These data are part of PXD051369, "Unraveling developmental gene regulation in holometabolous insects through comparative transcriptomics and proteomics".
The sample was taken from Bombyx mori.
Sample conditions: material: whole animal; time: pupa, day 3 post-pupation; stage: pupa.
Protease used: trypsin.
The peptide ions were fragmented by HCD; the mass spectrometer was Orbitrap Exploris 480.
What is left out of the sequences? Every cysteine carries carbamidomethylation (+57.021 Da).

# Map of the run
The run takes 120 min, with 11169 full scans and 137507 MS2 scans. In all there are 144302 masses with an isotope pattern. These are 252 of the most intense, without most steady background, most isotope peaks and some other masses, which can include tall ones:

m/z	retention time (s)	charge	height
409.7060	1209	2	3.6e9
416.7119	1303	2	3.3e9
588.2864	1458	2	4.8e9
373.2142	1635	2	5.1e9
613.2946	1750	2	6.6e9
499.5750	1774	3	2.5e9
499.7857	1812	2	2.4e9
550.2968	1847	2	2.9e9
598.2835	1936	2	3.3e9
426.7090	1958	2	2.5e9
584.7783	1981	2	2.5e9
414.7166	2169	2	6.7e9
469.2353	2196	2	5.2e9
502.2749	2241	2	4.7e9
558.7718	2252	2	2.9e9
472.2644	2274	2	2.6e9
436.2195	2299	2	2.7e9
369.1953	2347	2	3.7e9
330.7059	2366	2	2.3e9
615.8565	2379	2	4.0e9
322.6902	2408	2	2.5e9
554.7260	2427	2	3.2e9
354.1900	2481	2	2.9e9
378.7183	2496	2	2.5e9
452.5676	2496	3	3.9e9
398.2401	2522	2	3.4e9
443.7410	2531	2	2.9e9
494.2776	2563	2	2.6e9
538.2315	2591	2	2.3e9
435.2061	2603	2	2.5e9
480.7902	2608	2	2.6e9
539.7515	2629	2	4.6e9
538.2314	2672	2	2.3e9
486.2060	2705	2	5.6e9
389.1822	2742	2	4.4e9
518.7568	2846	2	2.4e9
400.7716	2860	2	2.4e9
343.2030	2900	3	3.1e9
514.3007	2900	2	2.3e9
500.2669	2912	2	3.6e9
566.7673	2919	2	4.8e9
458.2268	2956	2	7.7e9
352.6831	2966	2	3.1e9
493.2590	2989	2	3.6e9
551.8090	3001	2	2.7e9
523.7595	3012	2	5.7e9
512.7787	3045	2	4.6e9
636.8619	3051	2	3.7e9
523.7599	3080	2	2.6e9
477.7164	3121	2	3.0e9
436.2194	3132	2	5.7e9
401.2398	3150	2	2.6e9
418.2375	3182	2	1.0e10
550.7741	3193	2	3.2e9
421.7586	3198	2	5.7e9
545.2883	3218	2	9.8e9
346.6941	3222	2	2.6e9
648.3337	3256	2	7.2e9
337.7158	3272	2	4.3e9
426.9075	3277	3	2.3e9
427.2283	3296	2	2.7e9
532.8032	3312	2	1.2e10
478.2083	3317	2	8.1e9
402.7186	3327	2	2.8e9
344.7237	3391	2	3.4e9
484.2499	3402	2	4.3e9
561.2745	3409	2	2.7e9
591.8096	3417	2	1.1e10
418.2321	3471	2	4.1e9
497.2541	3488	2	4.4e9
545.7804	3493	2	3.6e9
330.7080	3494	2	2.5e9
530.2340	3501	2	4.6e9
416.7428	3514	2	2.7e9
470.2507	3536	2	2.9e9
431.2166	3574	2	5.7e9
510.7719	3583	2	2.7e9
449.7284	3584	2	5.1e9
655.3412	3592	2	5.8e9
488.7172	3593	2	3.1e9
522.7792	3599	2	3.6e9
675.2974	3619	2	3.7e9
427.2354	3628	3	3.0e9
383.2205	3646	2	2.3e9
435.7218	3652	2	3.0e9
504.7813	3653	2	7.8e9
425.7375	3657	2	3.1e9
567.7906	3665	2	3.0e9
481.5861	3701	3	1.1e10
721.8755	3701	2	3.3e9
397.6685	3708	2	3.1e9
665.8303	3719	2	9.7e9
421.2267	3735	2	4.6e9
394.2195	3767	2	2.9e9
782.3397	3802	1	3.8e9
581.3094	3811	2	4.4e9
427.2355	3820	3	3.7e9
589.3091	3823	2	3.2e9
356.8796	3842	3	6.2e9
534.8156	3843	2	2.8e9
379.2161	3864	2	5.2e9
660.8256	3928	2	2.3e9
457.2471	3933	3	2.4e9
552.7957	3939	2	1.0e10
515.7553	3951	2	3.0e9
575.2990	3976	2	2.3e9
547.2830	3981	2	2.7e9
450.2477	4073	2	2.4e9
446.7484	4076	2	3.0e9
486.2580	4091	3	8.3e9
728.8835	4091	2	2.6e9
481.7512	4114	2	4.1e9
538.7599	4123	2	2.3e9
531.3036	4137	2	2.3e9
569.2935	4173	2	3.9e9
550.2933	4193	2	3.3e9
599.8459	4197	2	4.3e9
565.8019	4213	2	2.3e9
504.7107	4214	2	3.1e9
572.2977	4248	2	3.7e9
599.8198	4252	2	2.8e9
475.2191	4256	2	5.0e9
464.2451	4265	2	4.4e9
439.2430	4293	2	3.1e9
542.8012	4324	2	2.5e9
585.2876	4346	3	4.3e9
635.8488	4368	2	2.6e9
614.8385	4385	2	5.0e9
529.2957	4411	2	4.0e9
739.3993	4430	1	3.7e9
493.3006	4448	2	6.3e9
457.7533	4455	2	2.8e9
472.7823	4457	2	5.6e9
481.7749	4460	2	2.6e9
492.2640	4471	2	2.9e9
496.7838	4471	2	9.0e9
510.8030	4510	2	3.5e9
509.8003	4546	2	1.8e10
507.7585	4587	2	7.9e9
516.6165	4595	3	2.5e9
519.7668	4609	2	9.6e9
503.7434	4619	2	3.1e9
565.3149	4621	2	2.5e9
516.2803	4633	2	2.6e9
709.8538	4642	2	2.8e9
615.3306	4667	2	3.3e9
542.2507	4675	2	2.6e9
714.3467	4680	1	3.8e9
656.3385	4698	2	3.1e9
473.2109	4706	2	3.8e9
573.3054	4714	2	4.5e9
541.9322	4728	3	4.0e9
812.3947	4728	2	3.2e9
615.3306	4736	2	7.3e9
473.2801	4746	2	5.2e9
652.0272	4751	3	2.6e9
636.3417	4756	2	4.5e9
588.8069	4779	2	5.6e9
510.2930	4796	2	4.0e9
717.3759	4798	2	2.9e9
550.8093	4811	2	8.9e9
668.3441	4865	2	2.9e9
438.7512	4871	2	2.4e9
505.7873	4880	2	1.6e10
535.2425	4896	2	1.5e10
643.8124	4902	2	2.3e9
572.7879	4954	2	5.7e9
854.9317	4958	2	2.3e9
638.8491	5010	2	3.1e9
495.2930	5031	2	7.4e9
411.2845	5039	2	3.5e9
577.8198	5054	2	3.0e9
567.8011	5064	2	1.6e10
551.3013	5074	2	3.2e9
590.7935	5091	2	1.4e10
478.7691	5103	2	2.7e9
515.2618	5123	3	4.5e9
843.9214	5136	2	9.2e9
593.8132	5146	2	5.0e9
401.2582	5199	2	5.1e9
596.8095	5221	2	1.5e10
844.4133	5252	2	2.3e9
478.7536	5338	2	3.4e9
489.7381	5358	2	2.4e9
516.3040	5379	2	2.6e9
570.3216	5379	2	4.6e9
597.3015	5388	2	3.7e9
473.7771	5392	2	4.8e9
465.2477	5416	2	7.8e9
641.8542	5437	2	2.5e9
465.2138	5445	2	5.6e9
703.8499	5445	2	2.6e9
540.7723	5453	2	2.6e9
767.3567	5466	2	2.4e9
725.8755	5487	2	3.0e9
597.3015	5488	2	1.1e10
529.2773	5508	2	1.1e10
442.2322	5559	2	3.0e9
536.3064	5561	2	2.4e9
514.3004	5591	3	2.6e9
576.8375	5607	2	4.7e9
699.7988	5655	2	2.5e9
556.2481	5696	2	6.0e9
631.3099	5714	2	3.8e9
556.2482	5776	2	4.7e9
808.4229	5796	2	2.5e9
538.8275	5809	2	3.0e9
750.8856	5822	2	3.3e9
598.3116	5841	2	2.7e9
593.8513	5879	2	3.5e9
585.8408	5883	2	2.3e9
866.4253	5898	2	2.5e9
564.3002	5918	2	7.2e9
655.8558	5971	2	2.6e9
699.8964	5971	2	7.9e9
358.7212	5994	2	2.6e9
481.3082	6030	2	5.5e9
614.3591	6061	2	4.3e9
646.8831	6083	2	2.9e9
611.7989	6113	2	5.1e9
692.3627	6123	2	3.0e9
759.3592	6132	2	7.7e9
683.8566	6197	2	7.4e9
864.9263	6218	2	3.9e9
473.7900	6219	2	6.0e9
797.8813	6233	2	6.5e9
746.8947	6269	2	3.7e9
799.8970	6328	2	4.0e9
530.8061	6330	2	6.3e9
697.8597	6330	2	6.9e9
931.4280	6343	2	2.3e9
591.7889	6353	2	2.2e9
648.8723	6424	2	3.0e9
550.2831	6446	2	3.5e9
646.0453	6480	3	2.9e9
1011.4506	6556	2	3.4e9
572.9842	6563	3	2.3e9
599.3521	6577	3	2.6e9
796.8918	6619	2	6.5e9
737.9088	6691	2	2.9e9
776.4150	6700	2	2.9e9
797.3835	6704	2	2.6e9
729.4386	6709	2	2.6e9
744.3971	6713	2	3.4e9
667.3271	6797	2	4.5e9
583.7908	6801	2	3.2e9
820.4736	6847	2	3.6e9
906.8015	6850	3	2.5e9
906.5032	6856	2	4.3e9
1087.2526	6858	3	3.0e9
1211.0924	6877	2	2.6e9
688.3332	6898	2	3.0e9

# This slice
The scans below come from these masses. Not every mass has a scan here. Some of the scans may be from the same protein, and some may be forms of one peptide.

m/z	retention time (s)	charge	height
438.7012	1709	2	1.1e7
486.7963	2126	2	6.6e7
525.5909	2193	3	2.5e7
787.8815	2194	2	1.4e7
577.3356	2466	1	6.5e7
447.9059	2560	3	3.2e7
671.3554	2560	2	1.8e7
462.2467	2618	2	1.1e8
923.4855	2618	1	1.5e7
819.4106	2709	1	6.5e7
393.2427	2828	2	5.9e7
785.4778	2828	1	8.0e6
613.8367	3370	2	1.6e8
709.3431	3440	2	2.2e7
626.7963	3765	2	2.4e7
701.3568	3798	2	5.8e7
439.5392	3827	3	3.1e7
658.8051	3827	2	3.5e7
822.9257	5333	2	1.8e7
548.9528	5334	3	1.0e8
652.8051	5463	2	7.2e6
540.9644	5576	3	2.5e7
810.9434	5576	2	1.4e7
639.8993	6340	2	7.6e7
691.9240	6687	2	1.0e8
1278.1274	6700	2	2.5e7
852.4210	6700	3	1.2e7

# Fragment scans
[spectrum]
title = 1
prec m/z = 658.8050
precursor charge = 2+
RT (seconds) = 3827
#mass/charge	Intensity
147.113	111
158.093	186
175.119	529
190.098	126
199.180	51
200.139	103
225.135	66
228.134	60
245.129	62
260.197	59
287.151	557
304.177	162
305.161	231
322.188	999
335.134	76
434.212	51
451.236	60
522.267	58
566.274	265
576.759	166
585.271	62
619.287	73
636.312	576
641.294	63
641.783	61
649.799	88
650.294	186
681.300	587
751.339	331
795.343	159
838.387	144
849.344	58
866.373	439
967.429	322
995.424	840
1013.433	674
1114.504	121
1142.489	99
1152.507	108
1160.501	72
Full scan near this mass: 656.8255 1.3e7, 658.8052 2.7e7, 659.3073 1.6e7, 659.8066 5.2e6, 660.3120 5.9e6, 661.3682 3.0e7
Peptide: FRFDDNAEFR (confident, 99%)
From: Succinate--CoA ligase [ADP-forming] subunit beta, mitochondrial (A0A8R2M1B7)
Identified fragments: y2 (322.188), b8 (995.424), y8 (1013.433), b5 (681.300), y5 (636.312), b2-17 (287.151), y1 (175.119), b7 (866.373), y6 (751.339), a8 (967.429), b4 (566.274), y2-17 (305.161), y1-17 (158.093), prec-17^2 (650.294), y9-17^2 (576.759), b2 (304.177), b6 (795.343), a7 (838.387), a9 (1114.504), y9-17 (1152.507), b9 (1142.489), prec-18^2 (649.799), y5-17 (619.287), y9^2 (585.271), y3 (451.236), y4 (522.267)

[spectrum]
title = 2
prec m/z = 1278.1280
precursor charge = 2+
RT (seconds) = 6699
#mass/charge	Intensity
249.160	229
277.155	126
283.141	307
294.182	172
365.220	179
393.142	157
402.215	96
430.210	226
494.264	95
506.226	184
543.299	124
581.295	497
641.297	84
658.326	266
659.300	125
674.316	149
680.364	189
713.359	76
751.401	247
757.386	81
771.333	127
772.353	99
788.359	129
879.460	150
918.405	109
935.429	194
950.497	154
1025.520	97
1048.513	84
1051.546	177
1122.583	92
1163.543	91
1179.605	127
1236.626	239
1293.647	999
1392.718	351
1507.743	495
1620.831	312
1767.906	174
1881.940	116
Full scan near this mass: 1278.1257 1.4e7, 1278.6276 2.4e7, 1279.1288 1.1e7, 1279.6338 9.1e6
Peptide: LYGGDPANFLDVGGGATAQAVSEAFK (confident, 99%)
From: Succinate--CoA ligase [ADP-forming] subunit beta, mitochondrial (A0A8R2M1B7)
Identified fragments: y14 (1293.647), y5 (581.295), y16 (1507.743), y15 (1392.718), y17 (1620.831), internal-PAN (283.141), internal-PANFLD (658.326), y7 (751.401), y13 (1236.626), a2 (249.160), internal-PANF (430.210), b9 (935.429), y6 (680.364), b5 (506.226), y3 (365.220), y10 (1051.546), y18 (1767.906), y2 (294.182), internal-YGGD (393.142), y9 (950.497), y8 (879.460), b7 (674.316), b8 (788.359), b8-17 (771.333), y12 (1179.605), b2 (277.155), y19 (1881.940), b9-17 (918.405), y21^2 (1025.520), y4 (494.264), y11 (1122.583), b11 (1163.543), b10 (1048.513)

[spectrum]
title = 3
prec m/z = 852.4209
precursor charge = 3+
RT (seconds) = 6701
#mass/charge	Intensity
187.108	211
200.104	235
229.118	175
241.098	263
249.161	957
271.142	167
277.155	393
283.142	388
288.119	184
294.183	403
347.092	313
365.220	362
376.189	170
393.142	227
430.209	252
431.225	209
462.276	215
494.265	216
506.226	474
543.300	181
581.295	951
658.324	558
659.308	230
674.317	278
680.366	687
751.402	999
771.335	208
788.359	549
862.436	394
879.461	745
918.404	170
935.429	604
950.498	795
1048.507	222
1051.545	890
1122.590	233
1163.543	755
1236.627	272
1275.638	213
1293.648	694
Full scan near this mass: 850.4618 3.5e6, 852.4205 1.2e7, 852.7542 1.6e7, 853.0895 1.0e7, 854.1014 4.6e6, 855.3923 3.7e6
The same neutral mass as scan 2, in a different charge state and at about the same time. The peaks in common include that scan's y6, y7, y8, y9, y10, y11, y13 and y14.
Peptide: LYGGDPANFLDVGGGATAQAVSEAFK (confident, 99%)
From: Succinate--CoA ligase [ADP-forming] subunit beta, mitochondrial (A0A8R2M1B7)
Identified fragments: y7 (751.402), a2 (249.161), y5 (581.295), y10 (1051.545), y9 (950.498), b11 (1163.543), y8 (879.461), y14 (1293.648), y6 (680.366), b9 (935.429), internal-PANFLD (658.324), b8 (788.359), b5 (506.226), y2 (294.183), y8-17 (862.436), b2 (277.155), internal-PAN (283.142), y3 (365.220), b7 (674.317), y13 (1236.627), internal-PANF (430.209), internal-AQ (200.104), y11 (1122.590), internal-YGGD (393.142), b10 (1048.507), y4 (494.265), y14-18 (1275.638), internal-VS (187.108), y8-18^2 (431.225), b8-17 (771.335), internal-SEA (288.119), internal-LD (229.118), internal-FLD (376.189), b9-17 (918.404), internal-AQA (271.142)

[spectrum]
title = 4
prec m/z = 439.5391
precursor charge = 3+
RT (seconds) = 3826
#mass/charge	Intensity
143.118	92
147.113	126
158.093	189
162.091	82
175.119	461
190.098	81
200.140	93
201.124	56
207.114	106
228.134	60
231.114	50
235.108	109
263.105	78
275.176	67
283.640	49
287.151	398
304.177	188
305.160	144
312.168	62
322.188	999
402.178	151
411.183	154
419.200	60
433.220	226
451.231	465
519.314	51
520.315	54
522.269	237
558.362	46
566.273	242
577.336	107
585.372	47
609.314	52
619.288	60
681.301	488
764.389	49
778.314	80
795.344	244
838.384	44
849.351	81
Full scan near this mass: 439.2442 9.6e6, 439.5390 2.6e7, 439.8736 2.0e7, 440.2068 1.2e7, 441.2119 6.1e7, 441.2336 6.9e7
Same neutral mass as scan 1, at another charge and at about the same time. Shared peaks include that scan's b2, b4, b5, b6, y1, y2, y3 and y4.
Peptide: FRFDDNAEFR (confident, 99%)
From: Succinate--CoA ligase [ADP-forming] subunit beta, mitochondrial (A0A8R2M1B7)
Identified fragments: y2 (322.188), b5 (681.301), y3 (451.231), y1 (175.119), b2-17 (287.151), b6 (795.344), b4 (566.273), y4 (522.269), y3-18 (433.220), y1-17 (158.093), b2 (304.177), y2-17 (305.160), internal-FD-28 (235.108), b7-17 (849.351), b6-17 (778.314), internal-FD (263.105), y5-17 (619.288), b4^2 (283.640)

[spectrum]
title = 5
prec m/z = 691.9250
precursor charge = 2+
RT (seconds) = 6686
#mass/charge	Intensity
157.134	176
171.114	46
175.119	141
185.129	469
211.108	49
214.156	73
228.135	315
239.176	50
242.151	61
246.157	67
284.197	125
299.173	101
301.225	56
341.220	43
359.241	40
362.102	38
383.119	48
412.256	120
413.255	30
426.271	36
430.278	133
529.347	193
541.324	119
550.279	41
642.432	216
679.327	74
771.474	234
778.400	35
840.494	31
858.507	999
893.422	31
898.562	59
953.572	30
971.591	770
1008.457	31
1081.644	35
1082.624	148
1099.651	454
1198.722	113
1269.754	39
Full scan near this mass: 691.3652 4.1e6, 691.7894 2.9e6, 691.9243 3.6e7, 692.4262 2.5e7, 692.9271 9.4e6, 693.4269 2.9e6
Peptide: LAVQLSEIVALAR (confident, 99%)
From: Succinate--CoA ligase [ADP-forming] subunit beta, mitochondrial (A0A8R2M1B7)
Identified fragments: y8 (858.507), y9 (971.591), b2 (185.129), y10 (1099.651), internal-VQ (228.135), y7 (771.474), y6 (642.432), y5 (529.347), a2 (157.134), y10-17 (1082.624), y1 (175.119), y4 (430.278), b3 (284.197), b4 (412.256), y10-18^2 (541.324), y11 (1198.722), internal-AVQ (299.173), internal-QL-28 (214.156), y2 (246.157), internal-QL (242.151), internal-AV (171.114), internal-VQL (341.220), y3 (359.241), y12 (1269.754), y10-18 (1081.644), y8-18 (840.494), b9 (953.572), y4-17 (413.255)

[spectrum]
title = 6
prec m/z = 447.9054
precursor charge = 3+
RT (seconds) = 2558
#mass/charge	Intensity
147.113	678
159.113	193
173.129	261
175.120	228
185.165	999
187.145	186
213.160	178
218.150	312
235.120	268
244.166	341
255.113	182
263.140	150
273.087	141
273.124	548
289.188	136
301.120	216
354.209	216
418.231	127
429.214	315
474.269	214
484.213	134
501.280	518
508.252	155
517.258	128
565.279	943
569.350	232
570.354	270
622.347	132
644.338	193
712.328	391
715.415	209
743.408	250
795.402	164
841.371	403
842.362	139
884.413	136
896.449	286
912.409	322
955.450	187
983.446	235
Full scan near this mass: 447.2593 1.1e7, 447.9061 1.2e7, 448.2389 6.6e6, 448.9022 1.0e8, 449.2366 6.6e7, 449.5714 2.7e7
Peptide: IVPRDDLDEAAK (fairly confident, 90%)
From: Succinate--CoA ligase [ADP-forming] subunit beta, mitochondrial (A0A8R2M1B7)
Identified fragments: a2 (185.165), y10^2 (565.279), y1 (147.113), internal-PRDDLD (712.328), y2 (218.150), b2 (213.160), y3 (289.188), internal-PRDD (484.213), y4 (418.231)

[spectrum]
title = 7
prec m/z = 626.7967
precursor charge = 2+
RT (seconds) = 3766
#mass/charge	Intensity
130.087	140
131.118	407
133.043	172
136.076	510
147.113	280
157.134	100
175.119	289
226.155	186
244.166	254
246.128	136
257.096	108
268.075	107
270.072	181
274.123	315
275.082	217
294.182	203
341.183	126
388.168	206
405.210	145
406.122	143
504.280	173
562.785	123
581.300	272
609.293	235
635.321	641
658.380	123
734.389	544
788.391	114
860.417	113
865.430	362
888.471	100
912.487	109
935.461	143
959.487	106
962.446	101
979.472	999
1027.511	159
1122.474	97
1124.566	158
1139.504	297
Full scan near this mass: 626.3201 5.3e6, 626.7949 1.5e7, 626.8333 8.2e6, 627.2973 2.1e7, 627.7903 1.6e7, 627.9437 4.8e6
Peptide: ICNMVMVTER (confident, 99%)
From: Succinate--CoA ligase [ADP-forming] subunit beta, mitochondrial (A0A8R2M1B7)
Identified fragments: y8 (979.472), y5 (635.321), y6 (734.389), y7 (865.430), b2 (274.123), y9 (1139.504), y1 (175.119), internal-CN (275.082), b3 (388.168), y4 (504.280), imm(C(cam)) (133.043), y3 (405.210), internal-CNM (406.122), a2 (246.128), y8-17 (962.446), y9-17 (1122.474)

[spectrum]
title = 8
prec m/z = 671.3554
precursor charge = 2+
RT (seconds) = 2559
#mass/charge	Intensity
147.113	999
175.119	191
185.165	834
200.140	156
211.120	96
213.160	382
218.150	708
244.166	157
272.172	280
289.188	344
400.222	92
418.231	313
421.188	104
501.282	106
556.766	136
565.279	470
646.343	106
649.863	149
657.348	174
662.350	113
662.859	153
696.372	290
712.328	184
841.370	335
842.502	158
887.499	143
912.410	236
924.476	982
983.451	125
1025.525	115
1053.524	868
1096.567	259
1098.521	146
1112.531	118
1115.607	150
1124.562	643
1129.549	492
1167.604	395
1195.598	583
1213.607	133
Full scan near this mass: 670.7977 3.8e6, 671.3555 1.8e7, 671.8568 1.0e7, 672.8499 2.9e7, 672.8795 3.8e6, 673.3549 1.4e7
The same neutral mass as scan 6, at another charge and at about the same time. The peaks in common include that scan's b2, y1, y2, y3, y4 and y10^2.
Peptide: IVPRDDLDEAAK (confident, 99%)
From: Succinate--CoA ligase [ADP-forming] subunit beta, mitochondrial (A0A8R2M1B7)
Identified fragments: y1 (147.113), b8 (924.476), b9 (1053.524), a2 (185.165), y2 (218.150), b10 (1124.562), b11 (1195.598), y10 (1129.549), y10^2 (565.279), a11 (1167.604), b2 (213.160), y3 (289.188), y4 (418.231), b6 (696.372), a10 (1096.567), internal-PRDDLD (712.328), y2-18 (200.140), y10-17^2 (556.766), y10-17 (1112.531), a9 (1025.525), prec-18^2 (662.350), y6 (646.343), y4-18 (400.222)

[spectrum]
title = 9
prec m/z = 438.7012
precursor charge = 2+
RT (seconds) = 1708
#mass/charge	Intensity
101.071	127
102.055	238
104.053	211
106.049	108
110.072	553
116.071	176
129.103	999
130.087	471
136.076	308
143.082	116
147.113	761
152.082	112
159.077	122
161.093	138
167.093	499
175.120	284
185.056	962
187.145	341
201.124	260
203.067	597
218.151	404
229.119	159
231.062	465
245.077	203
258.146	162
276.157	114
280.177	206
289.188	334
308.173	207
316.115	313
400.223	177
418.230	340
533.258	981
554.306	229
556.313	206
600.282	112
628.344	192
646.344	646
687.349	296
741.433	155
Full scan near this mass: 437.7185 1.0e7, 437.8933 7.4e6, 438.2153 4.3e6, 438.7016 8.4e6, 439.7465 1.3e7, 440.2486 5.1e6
Against scan 6, the neutral mass is about 465.31 Da lighter. Shared peaks include scan 6's y1, y2, y3 and y4.
Peptide: DDLDEAAK (confident, 99%)
From: Succinate--CoA ligase [ADP-forming] subunit beta, mitochondrial (A0A8R2M1B7)
Identified fragments: y1-18 (129.103), y5 (533.258), y1 (147.113), y6 (646.344), a2 (203.067), y1-17 (130.087), b2 (231.062), y2 (218.151), y4 (418.230), y3 (289.188), internal-DEA (316.115), y2-17 (201.124), imm(E) (102.055), internal-DE (245.077), y4-18 (400.223), internal-DL (229.119), internal-AA (143.082)

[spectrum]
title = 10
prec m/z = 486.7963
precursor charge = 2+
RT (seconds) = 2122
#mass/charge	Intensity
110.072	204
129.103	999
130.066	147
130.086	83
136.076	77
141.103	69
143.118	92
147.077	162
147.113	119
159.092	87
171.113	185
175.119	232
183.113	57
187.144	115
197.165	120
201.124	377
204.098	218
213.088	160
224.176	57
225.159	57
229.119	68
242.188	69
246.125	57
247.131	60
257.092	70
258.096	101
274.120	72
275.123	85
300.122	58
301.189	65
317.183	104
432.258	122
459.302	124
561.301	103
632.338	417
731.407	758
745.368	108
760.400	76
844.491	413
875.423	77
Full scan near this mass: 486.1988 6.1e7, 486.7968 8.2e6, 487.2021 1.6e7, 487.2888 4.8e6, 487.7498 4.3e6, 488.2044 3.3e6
Peptide: KLVAESGLR (confident, 99%)
From: Succinate--CoA ligase [ADP-forming] subunit beta, mitochondrial (A0A8R2M1B7)
Identified fragments: y7 (731.407), y6 (632.338), y8 (844.491), y1 (175.119), y4 (432.258), y5 (561.301), b2 (242.188), b2-17 (225.159), b2-18 (224.176)

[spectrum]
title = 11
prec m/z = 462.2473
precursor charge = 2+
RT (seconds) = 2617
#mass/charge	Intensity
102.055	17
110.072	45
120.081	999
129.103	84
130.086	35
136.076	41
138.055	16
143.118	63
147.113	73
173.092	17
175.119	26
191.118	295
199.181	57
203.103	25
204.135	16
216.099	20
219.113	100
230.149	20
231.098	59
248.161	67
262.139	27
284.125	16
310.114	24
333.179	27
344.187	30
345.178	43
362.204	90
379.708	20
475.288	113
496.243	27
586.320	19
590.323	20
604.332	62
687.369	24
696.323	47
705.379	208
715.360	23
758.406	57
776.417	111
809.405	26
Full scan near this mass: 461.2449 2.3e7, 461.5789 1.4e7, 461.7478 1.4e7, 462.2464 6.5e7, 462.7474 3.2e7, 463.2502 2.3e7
Peptide: FATELNTK (confident, 99%)
From: Succinate--CoA ligase [ADP-forming] subunit beta, mitochondrial (A0A8R2M1B7)
Identified fragments: imm(F) (120.081), a2 (191.118), y6 (705.379), y4 (475.288), y7 (776.417), b2 (219.113), y3 (362.204), y1-18 (129.103), y1 (147.113), y2 (248.161), y5 (604.332), internal-TE (231.098), y7-18 (758.406), y3-17 (345.178), y1-17 (130.086), internal-TE-28 (203.103), y6-18 (687.369), y2-18 (230.149), internal-NT (216.099), y7-18^2 (379.708), y5-18 (586.320), internal-AT (173.092), imm(E) (102.055)
Likely co-fragmented peptide: ILAEYADK [z=2] - y2 (262.139), y3 (333.179), y4 (496.243), b5 (590.323), y6 (696.323), y7 (809.405)

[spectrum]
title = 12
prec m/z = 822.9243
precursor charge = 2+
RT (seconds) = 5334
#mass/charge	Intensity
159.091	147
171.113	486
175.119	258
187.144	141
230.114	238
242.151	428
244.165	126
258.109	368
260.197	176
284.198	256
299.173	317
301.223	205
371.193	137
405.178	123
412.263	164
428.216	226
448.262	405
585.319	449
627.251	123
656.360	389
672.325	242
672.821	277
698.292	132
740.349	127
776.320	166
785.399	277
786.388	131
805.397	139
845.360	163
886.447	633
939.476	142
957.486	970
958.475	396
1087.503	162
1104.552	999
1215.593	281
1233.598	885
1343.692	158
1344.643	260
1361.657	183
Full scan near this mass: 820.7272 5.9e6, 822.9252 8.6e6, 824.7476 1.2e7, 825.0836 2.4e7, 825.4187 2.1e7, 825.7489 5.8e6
Peptide: IGLQEFATEAHGMIK (confident, 99%)
From: Succinate--CoA ligase [ADP-forming] subunit beta, mitochondrial (A0A8R2M1B7)
Identified fragments: y10 (1104.552), y9 (957.486), y11 (1233.598), y8 (886.447), b2 (171.113), y5 (585.319), internal-LQ (242.151), y4 (448.262), y6 (656.360), internal-QE (258.109), internal-GLQ (299.173), y11-18 (1215.593), y7 (785.399), y12-17^2 (672.821), y12-17 (1344.643), b3 (284.198), y12-18^2 (672.325), internal-QE-28 (230.114), internal-GLQE (428.216), y12 (1361.657), y2 (260.197), y9-18 (939.476), internal-LQE (371.193), internal-QEF (405.178)

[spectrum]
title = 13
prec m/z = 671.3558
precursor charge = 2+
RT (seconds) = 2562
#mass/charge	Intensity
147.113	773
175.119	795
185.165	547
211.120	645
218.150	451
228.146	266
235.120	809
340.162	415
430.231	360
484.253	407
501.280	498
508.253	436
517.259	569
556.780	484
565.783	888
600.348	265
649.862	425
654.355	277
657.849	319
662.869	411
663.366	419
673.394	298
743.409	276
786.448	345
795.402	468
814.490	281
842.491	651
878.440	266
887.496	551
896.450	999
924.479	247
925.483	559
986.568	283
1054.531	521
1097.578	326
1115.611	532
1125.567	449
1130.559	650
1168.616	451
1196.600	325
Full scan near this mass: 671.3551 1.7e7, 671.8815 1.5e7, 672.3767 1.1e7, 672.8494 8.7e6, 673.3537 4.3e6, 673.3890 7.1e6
Same precursor as scan 8 and at about the same time. The peaks in common include that scan's b8, y1 and y2.
Peptide: IVPRDDLDEAAK (fairly confident, 90%)
From: Succinate--CoA ligase [ADP-forming] subunit beta, mitochondrial (A0A8R2M1B7)
Identified fragments: y1 (147.113), a2 (185.165), y2 (218.150), b8 (924.479)
Likely co-fragmented peptide: AREVTSVVPTGAR [z=2] - y1 (175.119), b2 (228.146), y5 (501.280), y6 (600.348), b7 (743.409), y8 (786.448), y9 (887.496), y10 (986.568), y11 (1115.611)

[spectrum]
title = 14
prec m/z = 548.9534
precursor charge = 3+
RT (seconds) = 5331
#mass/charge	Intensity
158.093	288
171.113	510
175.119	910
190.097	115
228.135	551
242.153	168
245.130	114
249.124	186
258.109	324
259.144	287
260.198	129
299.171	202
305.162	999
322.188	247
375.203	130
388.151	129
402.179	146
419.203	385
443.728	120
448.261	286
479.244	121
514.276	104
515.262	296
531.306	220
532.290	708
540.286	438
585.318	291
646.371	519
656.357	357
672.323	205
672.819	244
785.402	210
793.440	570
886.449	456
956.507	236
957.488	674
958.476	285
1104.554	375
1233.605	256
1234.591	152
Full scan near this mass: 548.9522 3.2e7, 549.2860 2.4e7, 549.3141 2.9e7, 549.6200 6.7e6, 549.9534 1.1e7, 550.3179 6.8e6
Same neutral mass as scan 12, at another charge and at about the same time. Recurring here: that scan's y4, y5, y6, y7, y8, y9, y10 and y11.
Peptide: IGLQEFATEAHGMIK (confident, 99%)
From: Succinate--CoA ligase [ADP-forming] subunit beta, mitochondrial (A0A8R2M1B7)
Identified fragments: y9 (957.488), b2 (171.113), y8 (886.449), y10 (1104.554), y6 (656.357), y5 (585.318), y4 (448.261), y11 (1233.605), y12-17^2 (672.819), y7 (785.402), y12-18^2 (672.323), internal-GLQ (299.171), y2 (260.198), y9^2 (479.244), y8^2 (443.728)

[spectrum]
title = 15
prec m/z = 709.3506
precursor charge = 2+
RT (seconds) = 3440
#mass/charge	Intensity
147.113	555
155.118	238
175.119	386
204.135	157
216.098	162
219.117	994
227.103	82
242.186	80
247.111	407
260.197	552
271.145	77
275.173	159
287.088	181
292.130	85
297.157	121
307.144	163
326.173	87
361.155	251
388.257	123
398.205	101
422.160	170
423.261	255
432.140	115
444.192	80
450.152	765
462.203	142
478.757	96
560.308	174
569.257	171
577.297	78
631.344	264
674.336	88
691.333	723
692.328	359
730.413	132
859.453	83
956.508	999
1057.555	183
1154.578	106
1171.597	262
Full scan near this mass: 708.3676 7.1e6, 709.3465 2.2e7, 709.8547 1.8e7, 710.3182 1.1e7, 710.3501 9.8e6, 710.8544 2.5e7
Peptide: M[Oxidation]VNTPEVAGDIAGK (fairly confident, 90%)
From: Succinate--CoA ligase [ADP-forming] subunit beta, mitochondrial (A0A8R2M1B7)
Identified fragments: y10 (956.508), a2 (219.117), y1 (147.113), b2 (247.111), y7 (631.344), y12 (1171.597), b3 (361.155), y11 (1057.555), y6 (560.308), internal-PEVAGD (569.257), internal-NT (216.098), y3 (275.173), y2 (204.135), b4 (462.203), y8 (730.413), y4 (388.257), b3-64 (297.157), y12-17 (1154.578), b4-64 (398.205), y10^2 (478.757), internal-PEV (326.173), y9 (859.453), internal-PE (227.103), b4-18 (444.192), y12-18^2 (577.297)

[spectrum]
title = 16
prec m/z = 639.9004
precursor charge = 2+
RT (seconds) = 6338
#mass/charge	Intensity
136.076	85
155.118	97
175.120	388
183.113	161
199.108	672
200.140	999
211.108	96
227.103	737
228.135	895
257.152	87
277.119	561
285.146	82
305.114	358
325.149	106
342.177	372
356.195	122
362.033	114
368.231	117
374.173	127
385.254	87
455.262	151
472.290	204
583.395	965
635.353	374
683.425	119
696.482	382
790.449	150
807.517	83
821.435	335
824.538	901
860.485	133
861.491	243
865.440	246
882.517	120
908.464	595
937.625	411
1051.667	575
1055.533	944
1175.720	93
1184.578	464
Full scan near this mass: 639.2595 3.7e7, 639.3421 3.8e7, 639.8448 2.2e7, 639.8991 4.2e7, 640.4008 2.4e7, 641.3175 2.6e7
Peptide: NLNIQIPVIVR (confident, 99%)
From: Succinate--CoA ligase [ADP-forming] subunit beta, mitochondrial (A0A8R2M1B7)
Identified fragments: a2 (200.140), y5 (583.395), y7 (824.538), b2 (228.135), y9 (1051.667), y8 (937.625), y1 (175.120), y6 (696.482), b3 (342.177), b4 (455.262), internal-NIQ (356.195), b3-17 (325.149), b2-17 (211.108), y7-17 (807.517)

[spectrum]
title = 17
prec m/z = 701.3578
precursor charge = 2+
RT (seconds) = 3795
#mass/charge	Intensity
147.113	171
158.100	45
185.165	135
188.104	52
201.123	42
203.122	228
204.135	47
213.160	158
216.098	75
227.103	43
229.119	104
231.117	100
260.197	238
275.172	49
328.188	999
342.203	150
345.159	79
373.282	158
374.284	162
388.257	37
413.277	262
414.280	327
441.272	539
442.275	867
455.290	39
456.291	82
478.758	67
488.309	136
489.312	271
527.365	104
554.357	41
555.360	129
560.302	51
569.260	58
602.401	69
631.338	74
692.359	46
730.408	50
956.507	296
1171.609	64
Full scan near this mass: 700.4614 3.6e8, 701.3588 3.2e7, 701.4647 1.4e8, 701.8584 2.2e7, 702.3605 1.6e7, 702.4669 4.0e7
Relative to scan 15, this peptide measures about 15.99 Da lighter. Recurring here: scan 15's y3, y4, y6, y7, y8, y10, y10^2 and y12.
Peptide: MVNTPEVAGDIAGK (confident, 99%)
From: Succinate--CoA ligase [ADP-forming] subunit beta, mitochondrial (A0A8R2M1B7)
Identified fragments: y10 (956.507), a2 (203.122), y1 (147.113), b2 (231.117), b3 (345.159), y7 (631.338), y10^2 (478.758), y12 (1171.609), internal-PEVAGD (569.260), y6 (560.302), y8 (730.408), y3 (275.172), y2 (204.135), prec-18^2 (692.359), y4 (388.257)

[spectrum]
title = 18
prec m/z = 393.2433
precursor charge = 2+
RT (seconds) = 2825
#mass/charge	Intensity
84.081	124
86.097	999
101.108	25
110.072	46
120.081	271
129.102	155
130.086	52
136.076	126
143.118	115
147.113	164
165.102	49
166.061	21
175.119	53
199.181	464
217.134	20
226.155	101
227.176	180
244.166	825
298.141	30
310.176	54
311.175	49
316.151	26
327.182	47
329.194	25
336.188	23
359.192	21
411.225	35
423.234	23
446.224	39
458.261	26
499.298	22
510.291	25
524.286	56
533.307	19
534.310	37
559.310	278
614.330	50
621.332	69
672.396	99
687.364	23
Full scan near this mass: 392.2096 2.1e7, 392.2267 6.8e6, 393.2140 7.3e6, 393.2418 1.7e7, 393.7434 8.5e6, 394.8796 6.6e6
Peptide: IILSDPK (confident, 99%)
From: Succinate--CoA ligase [ADP-forming] subunit beta, mitochondrial (A0A8R2M1B7)
Identified fragments: imm(L/I) (86.097), y2 (244.166), a2 (199.181), y5 (559.310), b2 (227.176), y1 (147.113), y1-18 (129.102), imm(K-17) (84.081), y2-18 (226.155), y6 (672.396), y1-17 (130.086), y4 (446.224), internal-LSD-18 (298.141), internal-LSD (316.151), imm(K) (101.108), y3 (359.192)

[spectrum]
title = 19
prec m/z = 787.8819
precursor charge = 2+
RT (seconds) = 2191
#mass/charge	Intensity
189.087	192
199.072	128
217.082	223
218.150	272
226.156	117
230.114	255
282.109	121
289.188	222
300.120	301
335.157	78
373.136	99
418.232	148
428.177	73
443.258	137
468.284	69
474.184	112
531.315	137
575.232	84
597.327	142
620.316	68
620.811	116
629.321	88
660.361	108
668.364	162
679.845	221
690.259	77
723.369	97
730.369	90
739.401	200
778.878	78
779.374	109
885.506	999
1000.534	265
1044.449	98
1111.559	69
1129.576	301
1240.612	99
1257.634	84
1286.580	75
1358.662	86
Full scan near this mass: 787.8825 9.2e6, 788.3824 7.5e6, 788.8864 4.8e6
Peptide: DTTQEDPKEIEAAK (confident, 99%)
From: Succinate--CoA ligase [ADP-forming] subunit beta, mitochondrial (A0A8R2M1B7)
Identified fragments: y8 (885.506), b3-18 (300.120), y10 (1129.576), y2 (218.150), y9 (1000.534), internal-TQ (230.114), b2 (217.082), y3 (289.188), y12^2 (679.845), a2 (189.087), internal-PKEIEA (668.364), y4 (418.232), internal-PKEIE (597.327), y8^2 (443.258), y5 (531.315), b2-18 (199.072), internal-PK (226.156), y11-17^2 (620.811), internal-TQED (474.184), prec-17^2 (779.374), y6 (660.361), internal-QED (373.136), y11-17 (1240.612), b9 (1044.449), y13^2 (730.369), y11^2 (629.321), y11 (1257.634), b5 (575.232), prec-18^2 (778.878), b6 (690.259), b11 (1286.580), b4-18 (428.177), internal-PKEI (468.284), y10-18 (1111.559), y11-18^2 (620.316)

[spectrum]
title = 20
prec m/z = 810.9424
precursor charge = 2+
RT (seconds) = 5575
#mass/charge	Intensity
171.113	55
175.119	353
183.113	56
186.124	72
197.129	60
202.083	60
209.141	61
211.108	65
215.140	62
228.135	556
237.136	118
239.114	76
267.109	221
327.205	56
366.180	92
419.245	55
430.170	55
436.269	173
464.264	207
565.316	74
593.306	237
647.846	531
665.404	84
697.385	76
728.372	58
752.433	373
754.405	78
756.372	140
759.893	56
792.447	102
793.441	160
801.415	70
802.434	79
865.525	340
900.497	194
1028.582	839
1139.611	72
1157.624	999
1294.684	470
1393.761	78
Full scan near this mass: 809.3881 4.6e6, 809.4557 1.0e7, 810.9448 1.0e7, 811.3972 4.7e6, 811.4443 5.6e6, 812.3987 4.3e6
Peptide: LNVHEYISYTLLR (confident, 99%)
From: Succinate--CoA ligase [ADP-forming] subunit beta, mitochondrial (A0A8R2M1B7)
Identified fragments: y9 (1157.624), y8 (1028.582), b2 (228.135), y10^2 (647.846), y10 (1294.684), y6 (752.433), y1 (175.119), y7 (865.525), b5 (593.306), internal-HE (267.109), b4 (464.264), a4 (436.269), b6 (756.372), internal-VH (237.136), internal-VHE (366.180), y5 (665.404), prec-17^2 (802.434), y11 (1393.761), y12^2 (754.405), internal-HE-28 (239.114), y11^2 (697.385), a5 (565.316), y9-18 (1139.611), b2-17 (211.108), internal-TL (215.140), internal-VH-28 (209.141), internal-TL-18 (197.129), a6 (728.372), b3 (327.205)

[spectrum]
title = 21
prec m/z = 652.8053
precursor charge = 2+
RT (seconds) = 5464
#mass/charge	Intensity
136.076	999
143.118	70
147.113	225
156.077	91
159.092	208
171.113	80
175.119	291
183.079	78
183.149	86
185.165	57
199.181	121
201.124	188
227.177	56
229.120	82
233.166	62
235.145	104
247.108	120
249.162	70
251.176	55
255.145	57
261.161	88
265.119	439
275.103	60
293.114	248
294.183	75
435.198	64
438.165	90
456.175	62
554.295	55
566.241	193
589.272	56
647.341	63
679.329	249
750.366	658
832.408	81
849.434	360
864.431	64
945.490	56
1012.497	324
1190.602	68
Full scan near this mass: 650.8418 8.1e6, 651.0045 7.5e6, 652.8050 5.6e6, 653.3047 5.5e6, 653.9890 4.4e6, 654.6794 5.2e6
Peptide: EYYVAIMMER (confident, 99%)
From: Succinate--CoA ligase [ADP-forming] subunit beta, mitochondrial (A0A8R2M1B7)
Identified fragments: imm(Y) (136.076), y6 (750.366), a2 (265.119), y7 (849.434), y8 (1012.497), y1 (175.119), y5 (679.329), b2 (293.114), y4 (566.241), b3-18 (438.165), y7-17 (832.408), internal-VA (171.113), internal-VA-28 (143.118), b3 (456.175), b2-18 (275.103)

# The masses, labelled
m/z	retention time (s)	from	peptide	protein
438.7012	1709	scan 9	DDLDEAAK	Succinate--CoA ligase [ADP-forming] subunit beta, mitochondrial (A0A8R2M1B7)
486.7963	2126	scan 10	KLVAESGLR	Succinate--CoA ligase [ADP-forming] subunit beta, mitochondrial (A0A8R2M1B7)
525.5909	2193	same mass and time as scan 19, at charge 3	DTTQEDPKEIEAAK	Succinate--CoA ligase [ADP-forming] subunit beta, mitochondrial (A0A8R2M1B7)
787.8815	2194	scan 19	DTTQEDPKEIEAAK	Succinate--CoA ligase [ADP-forming] subunit beta, mitochondrial (A0A8R2M1B7)
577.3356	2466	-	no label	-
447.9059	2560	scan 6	IVPRDDLDEAAK	Succinate--CoA ligase [ADP-forming] subunit beta, mitochondrial (A0A8R2M1B7)
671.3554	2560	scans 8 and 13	IVPRDDLDEAAK	Succinate--CoA ligase [ADP-forming] subunit beta, mitochondrial (A0A8R2M1B7)
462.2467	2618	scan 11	FATELNTK	Succinate--CoA ligase [ADP-forming] subunit beta, mitochondrial (A0A8R2M1B7)
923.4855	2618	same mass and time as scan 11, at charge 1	FATELNTK	Succinate--CoA ligase [ADP-forming] subunit beta, mitochondrial (A0A8R2M1B7)
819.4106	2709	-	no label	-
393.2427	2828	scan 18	IILSDPK	Succinate--CoA ligase [ADP-forming] subunit beta, mitochondrial (A0A8R2M1B7)
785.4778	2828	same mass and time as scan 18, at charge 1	IILSDPK	Succinate--CoA ligase [ADP-forming] subunit beta, mitochondrial (A0A8R2M1B7)
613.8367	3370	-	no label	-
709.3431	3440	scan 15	M[Oxidation]VNTPEVAGDIAGK	Succinate--CoA ligase [ADP-forming] subunit beta, mitochondrial (A0A8R2M1B7)
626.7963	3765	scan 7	ICNMVMVTER	Succinate--CoA ligase [ADP-forming] subunit beta, mitochondrial (A0A8R2M1B7)
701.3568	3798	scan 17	MVNTPEVAGDIAGK	Succinate--CoA ligase [ADP-forming] subunit beta, mitochondrial (A0A8R2M1B7)
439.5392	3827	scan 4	FRFDDNAEFR	Succinate--CoA ligase [ADP-forming] subunit beta, mitochondrial (A0A8R2M1B7)
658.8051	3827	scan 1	FRFDDNAEFR	Succinate--CoA ligase [ADP-forming] subunit beta, mitochondrial (A0A8R2M1B7)
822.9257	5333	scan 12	IGLQEFATEAHGMIK	Succinate--CoA ligase [ADP-forming] subunit beta, mitochondrial (A0A8R2M1B7)
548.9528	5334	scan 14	IGLQEFATEAHGMIK	Succinate--CoA ligase [ADP-forming] subunit beta, mitochondrial (A0A8R2M1B7)
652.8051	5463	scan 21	EYYVAIMMER	Succinate--CoA ligase [ADP-forming] subunit beta, mitochondrial (A0A8R2M1B7)
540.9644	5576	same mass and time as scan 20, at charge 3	LNVHEYISYTLLR	Succinate--CoA ligase [ADP-forming] subunit beta, mitochondrial (A0A8R2M1B7)
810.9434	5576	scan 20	LNVHEYISYTLLR	Succinate--CoA ligase [ADP-forming] subunit beta, mitochondrial (A0A8R2M1B7)
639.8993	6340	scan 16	NLNIQIPVIVR	Succinate--CoA ligase [ADP-forming] subunit beta, mitochondrial (A0A8R2M1B7)
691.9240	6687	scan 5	LAVQLSEIVALAR	Succinate--CoA ligase [ADP-forming] subunit beta, mitochondrial (A0A8R2M1B7)
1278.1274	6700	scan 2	LYGGDPANFLDVGGGATAQAVSEAFK	Succinate--CoA ligase [ADP-forming] subunit beta, mitochondrial (A0A8R2M1B7)
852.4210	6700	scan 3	LYGGDPANFLDVGGGATAQAVSEAFK	Succinate--CoA ligase [ADP-forming] subunit beta, mitochondrial (A0A8R2M1B7)

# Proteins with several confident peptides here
- Scans 1, 2, 3, 4, 5, 6, 7, 8, 9, 10, 11, 12, 13, 14, 15, 16, 17, 18, 19, 20 and 21: 15 peptides of Succinate--CoA ligase [ADP-forming] subunit beta, mitochondrial (A0A8R2M1B7). These scans cover residues 41-53, 74-81, 109-122, 139-148, 154-163, 214-228, 263-272, 281-294, 325-357, 385-395 and 406-439 of its 470 residues.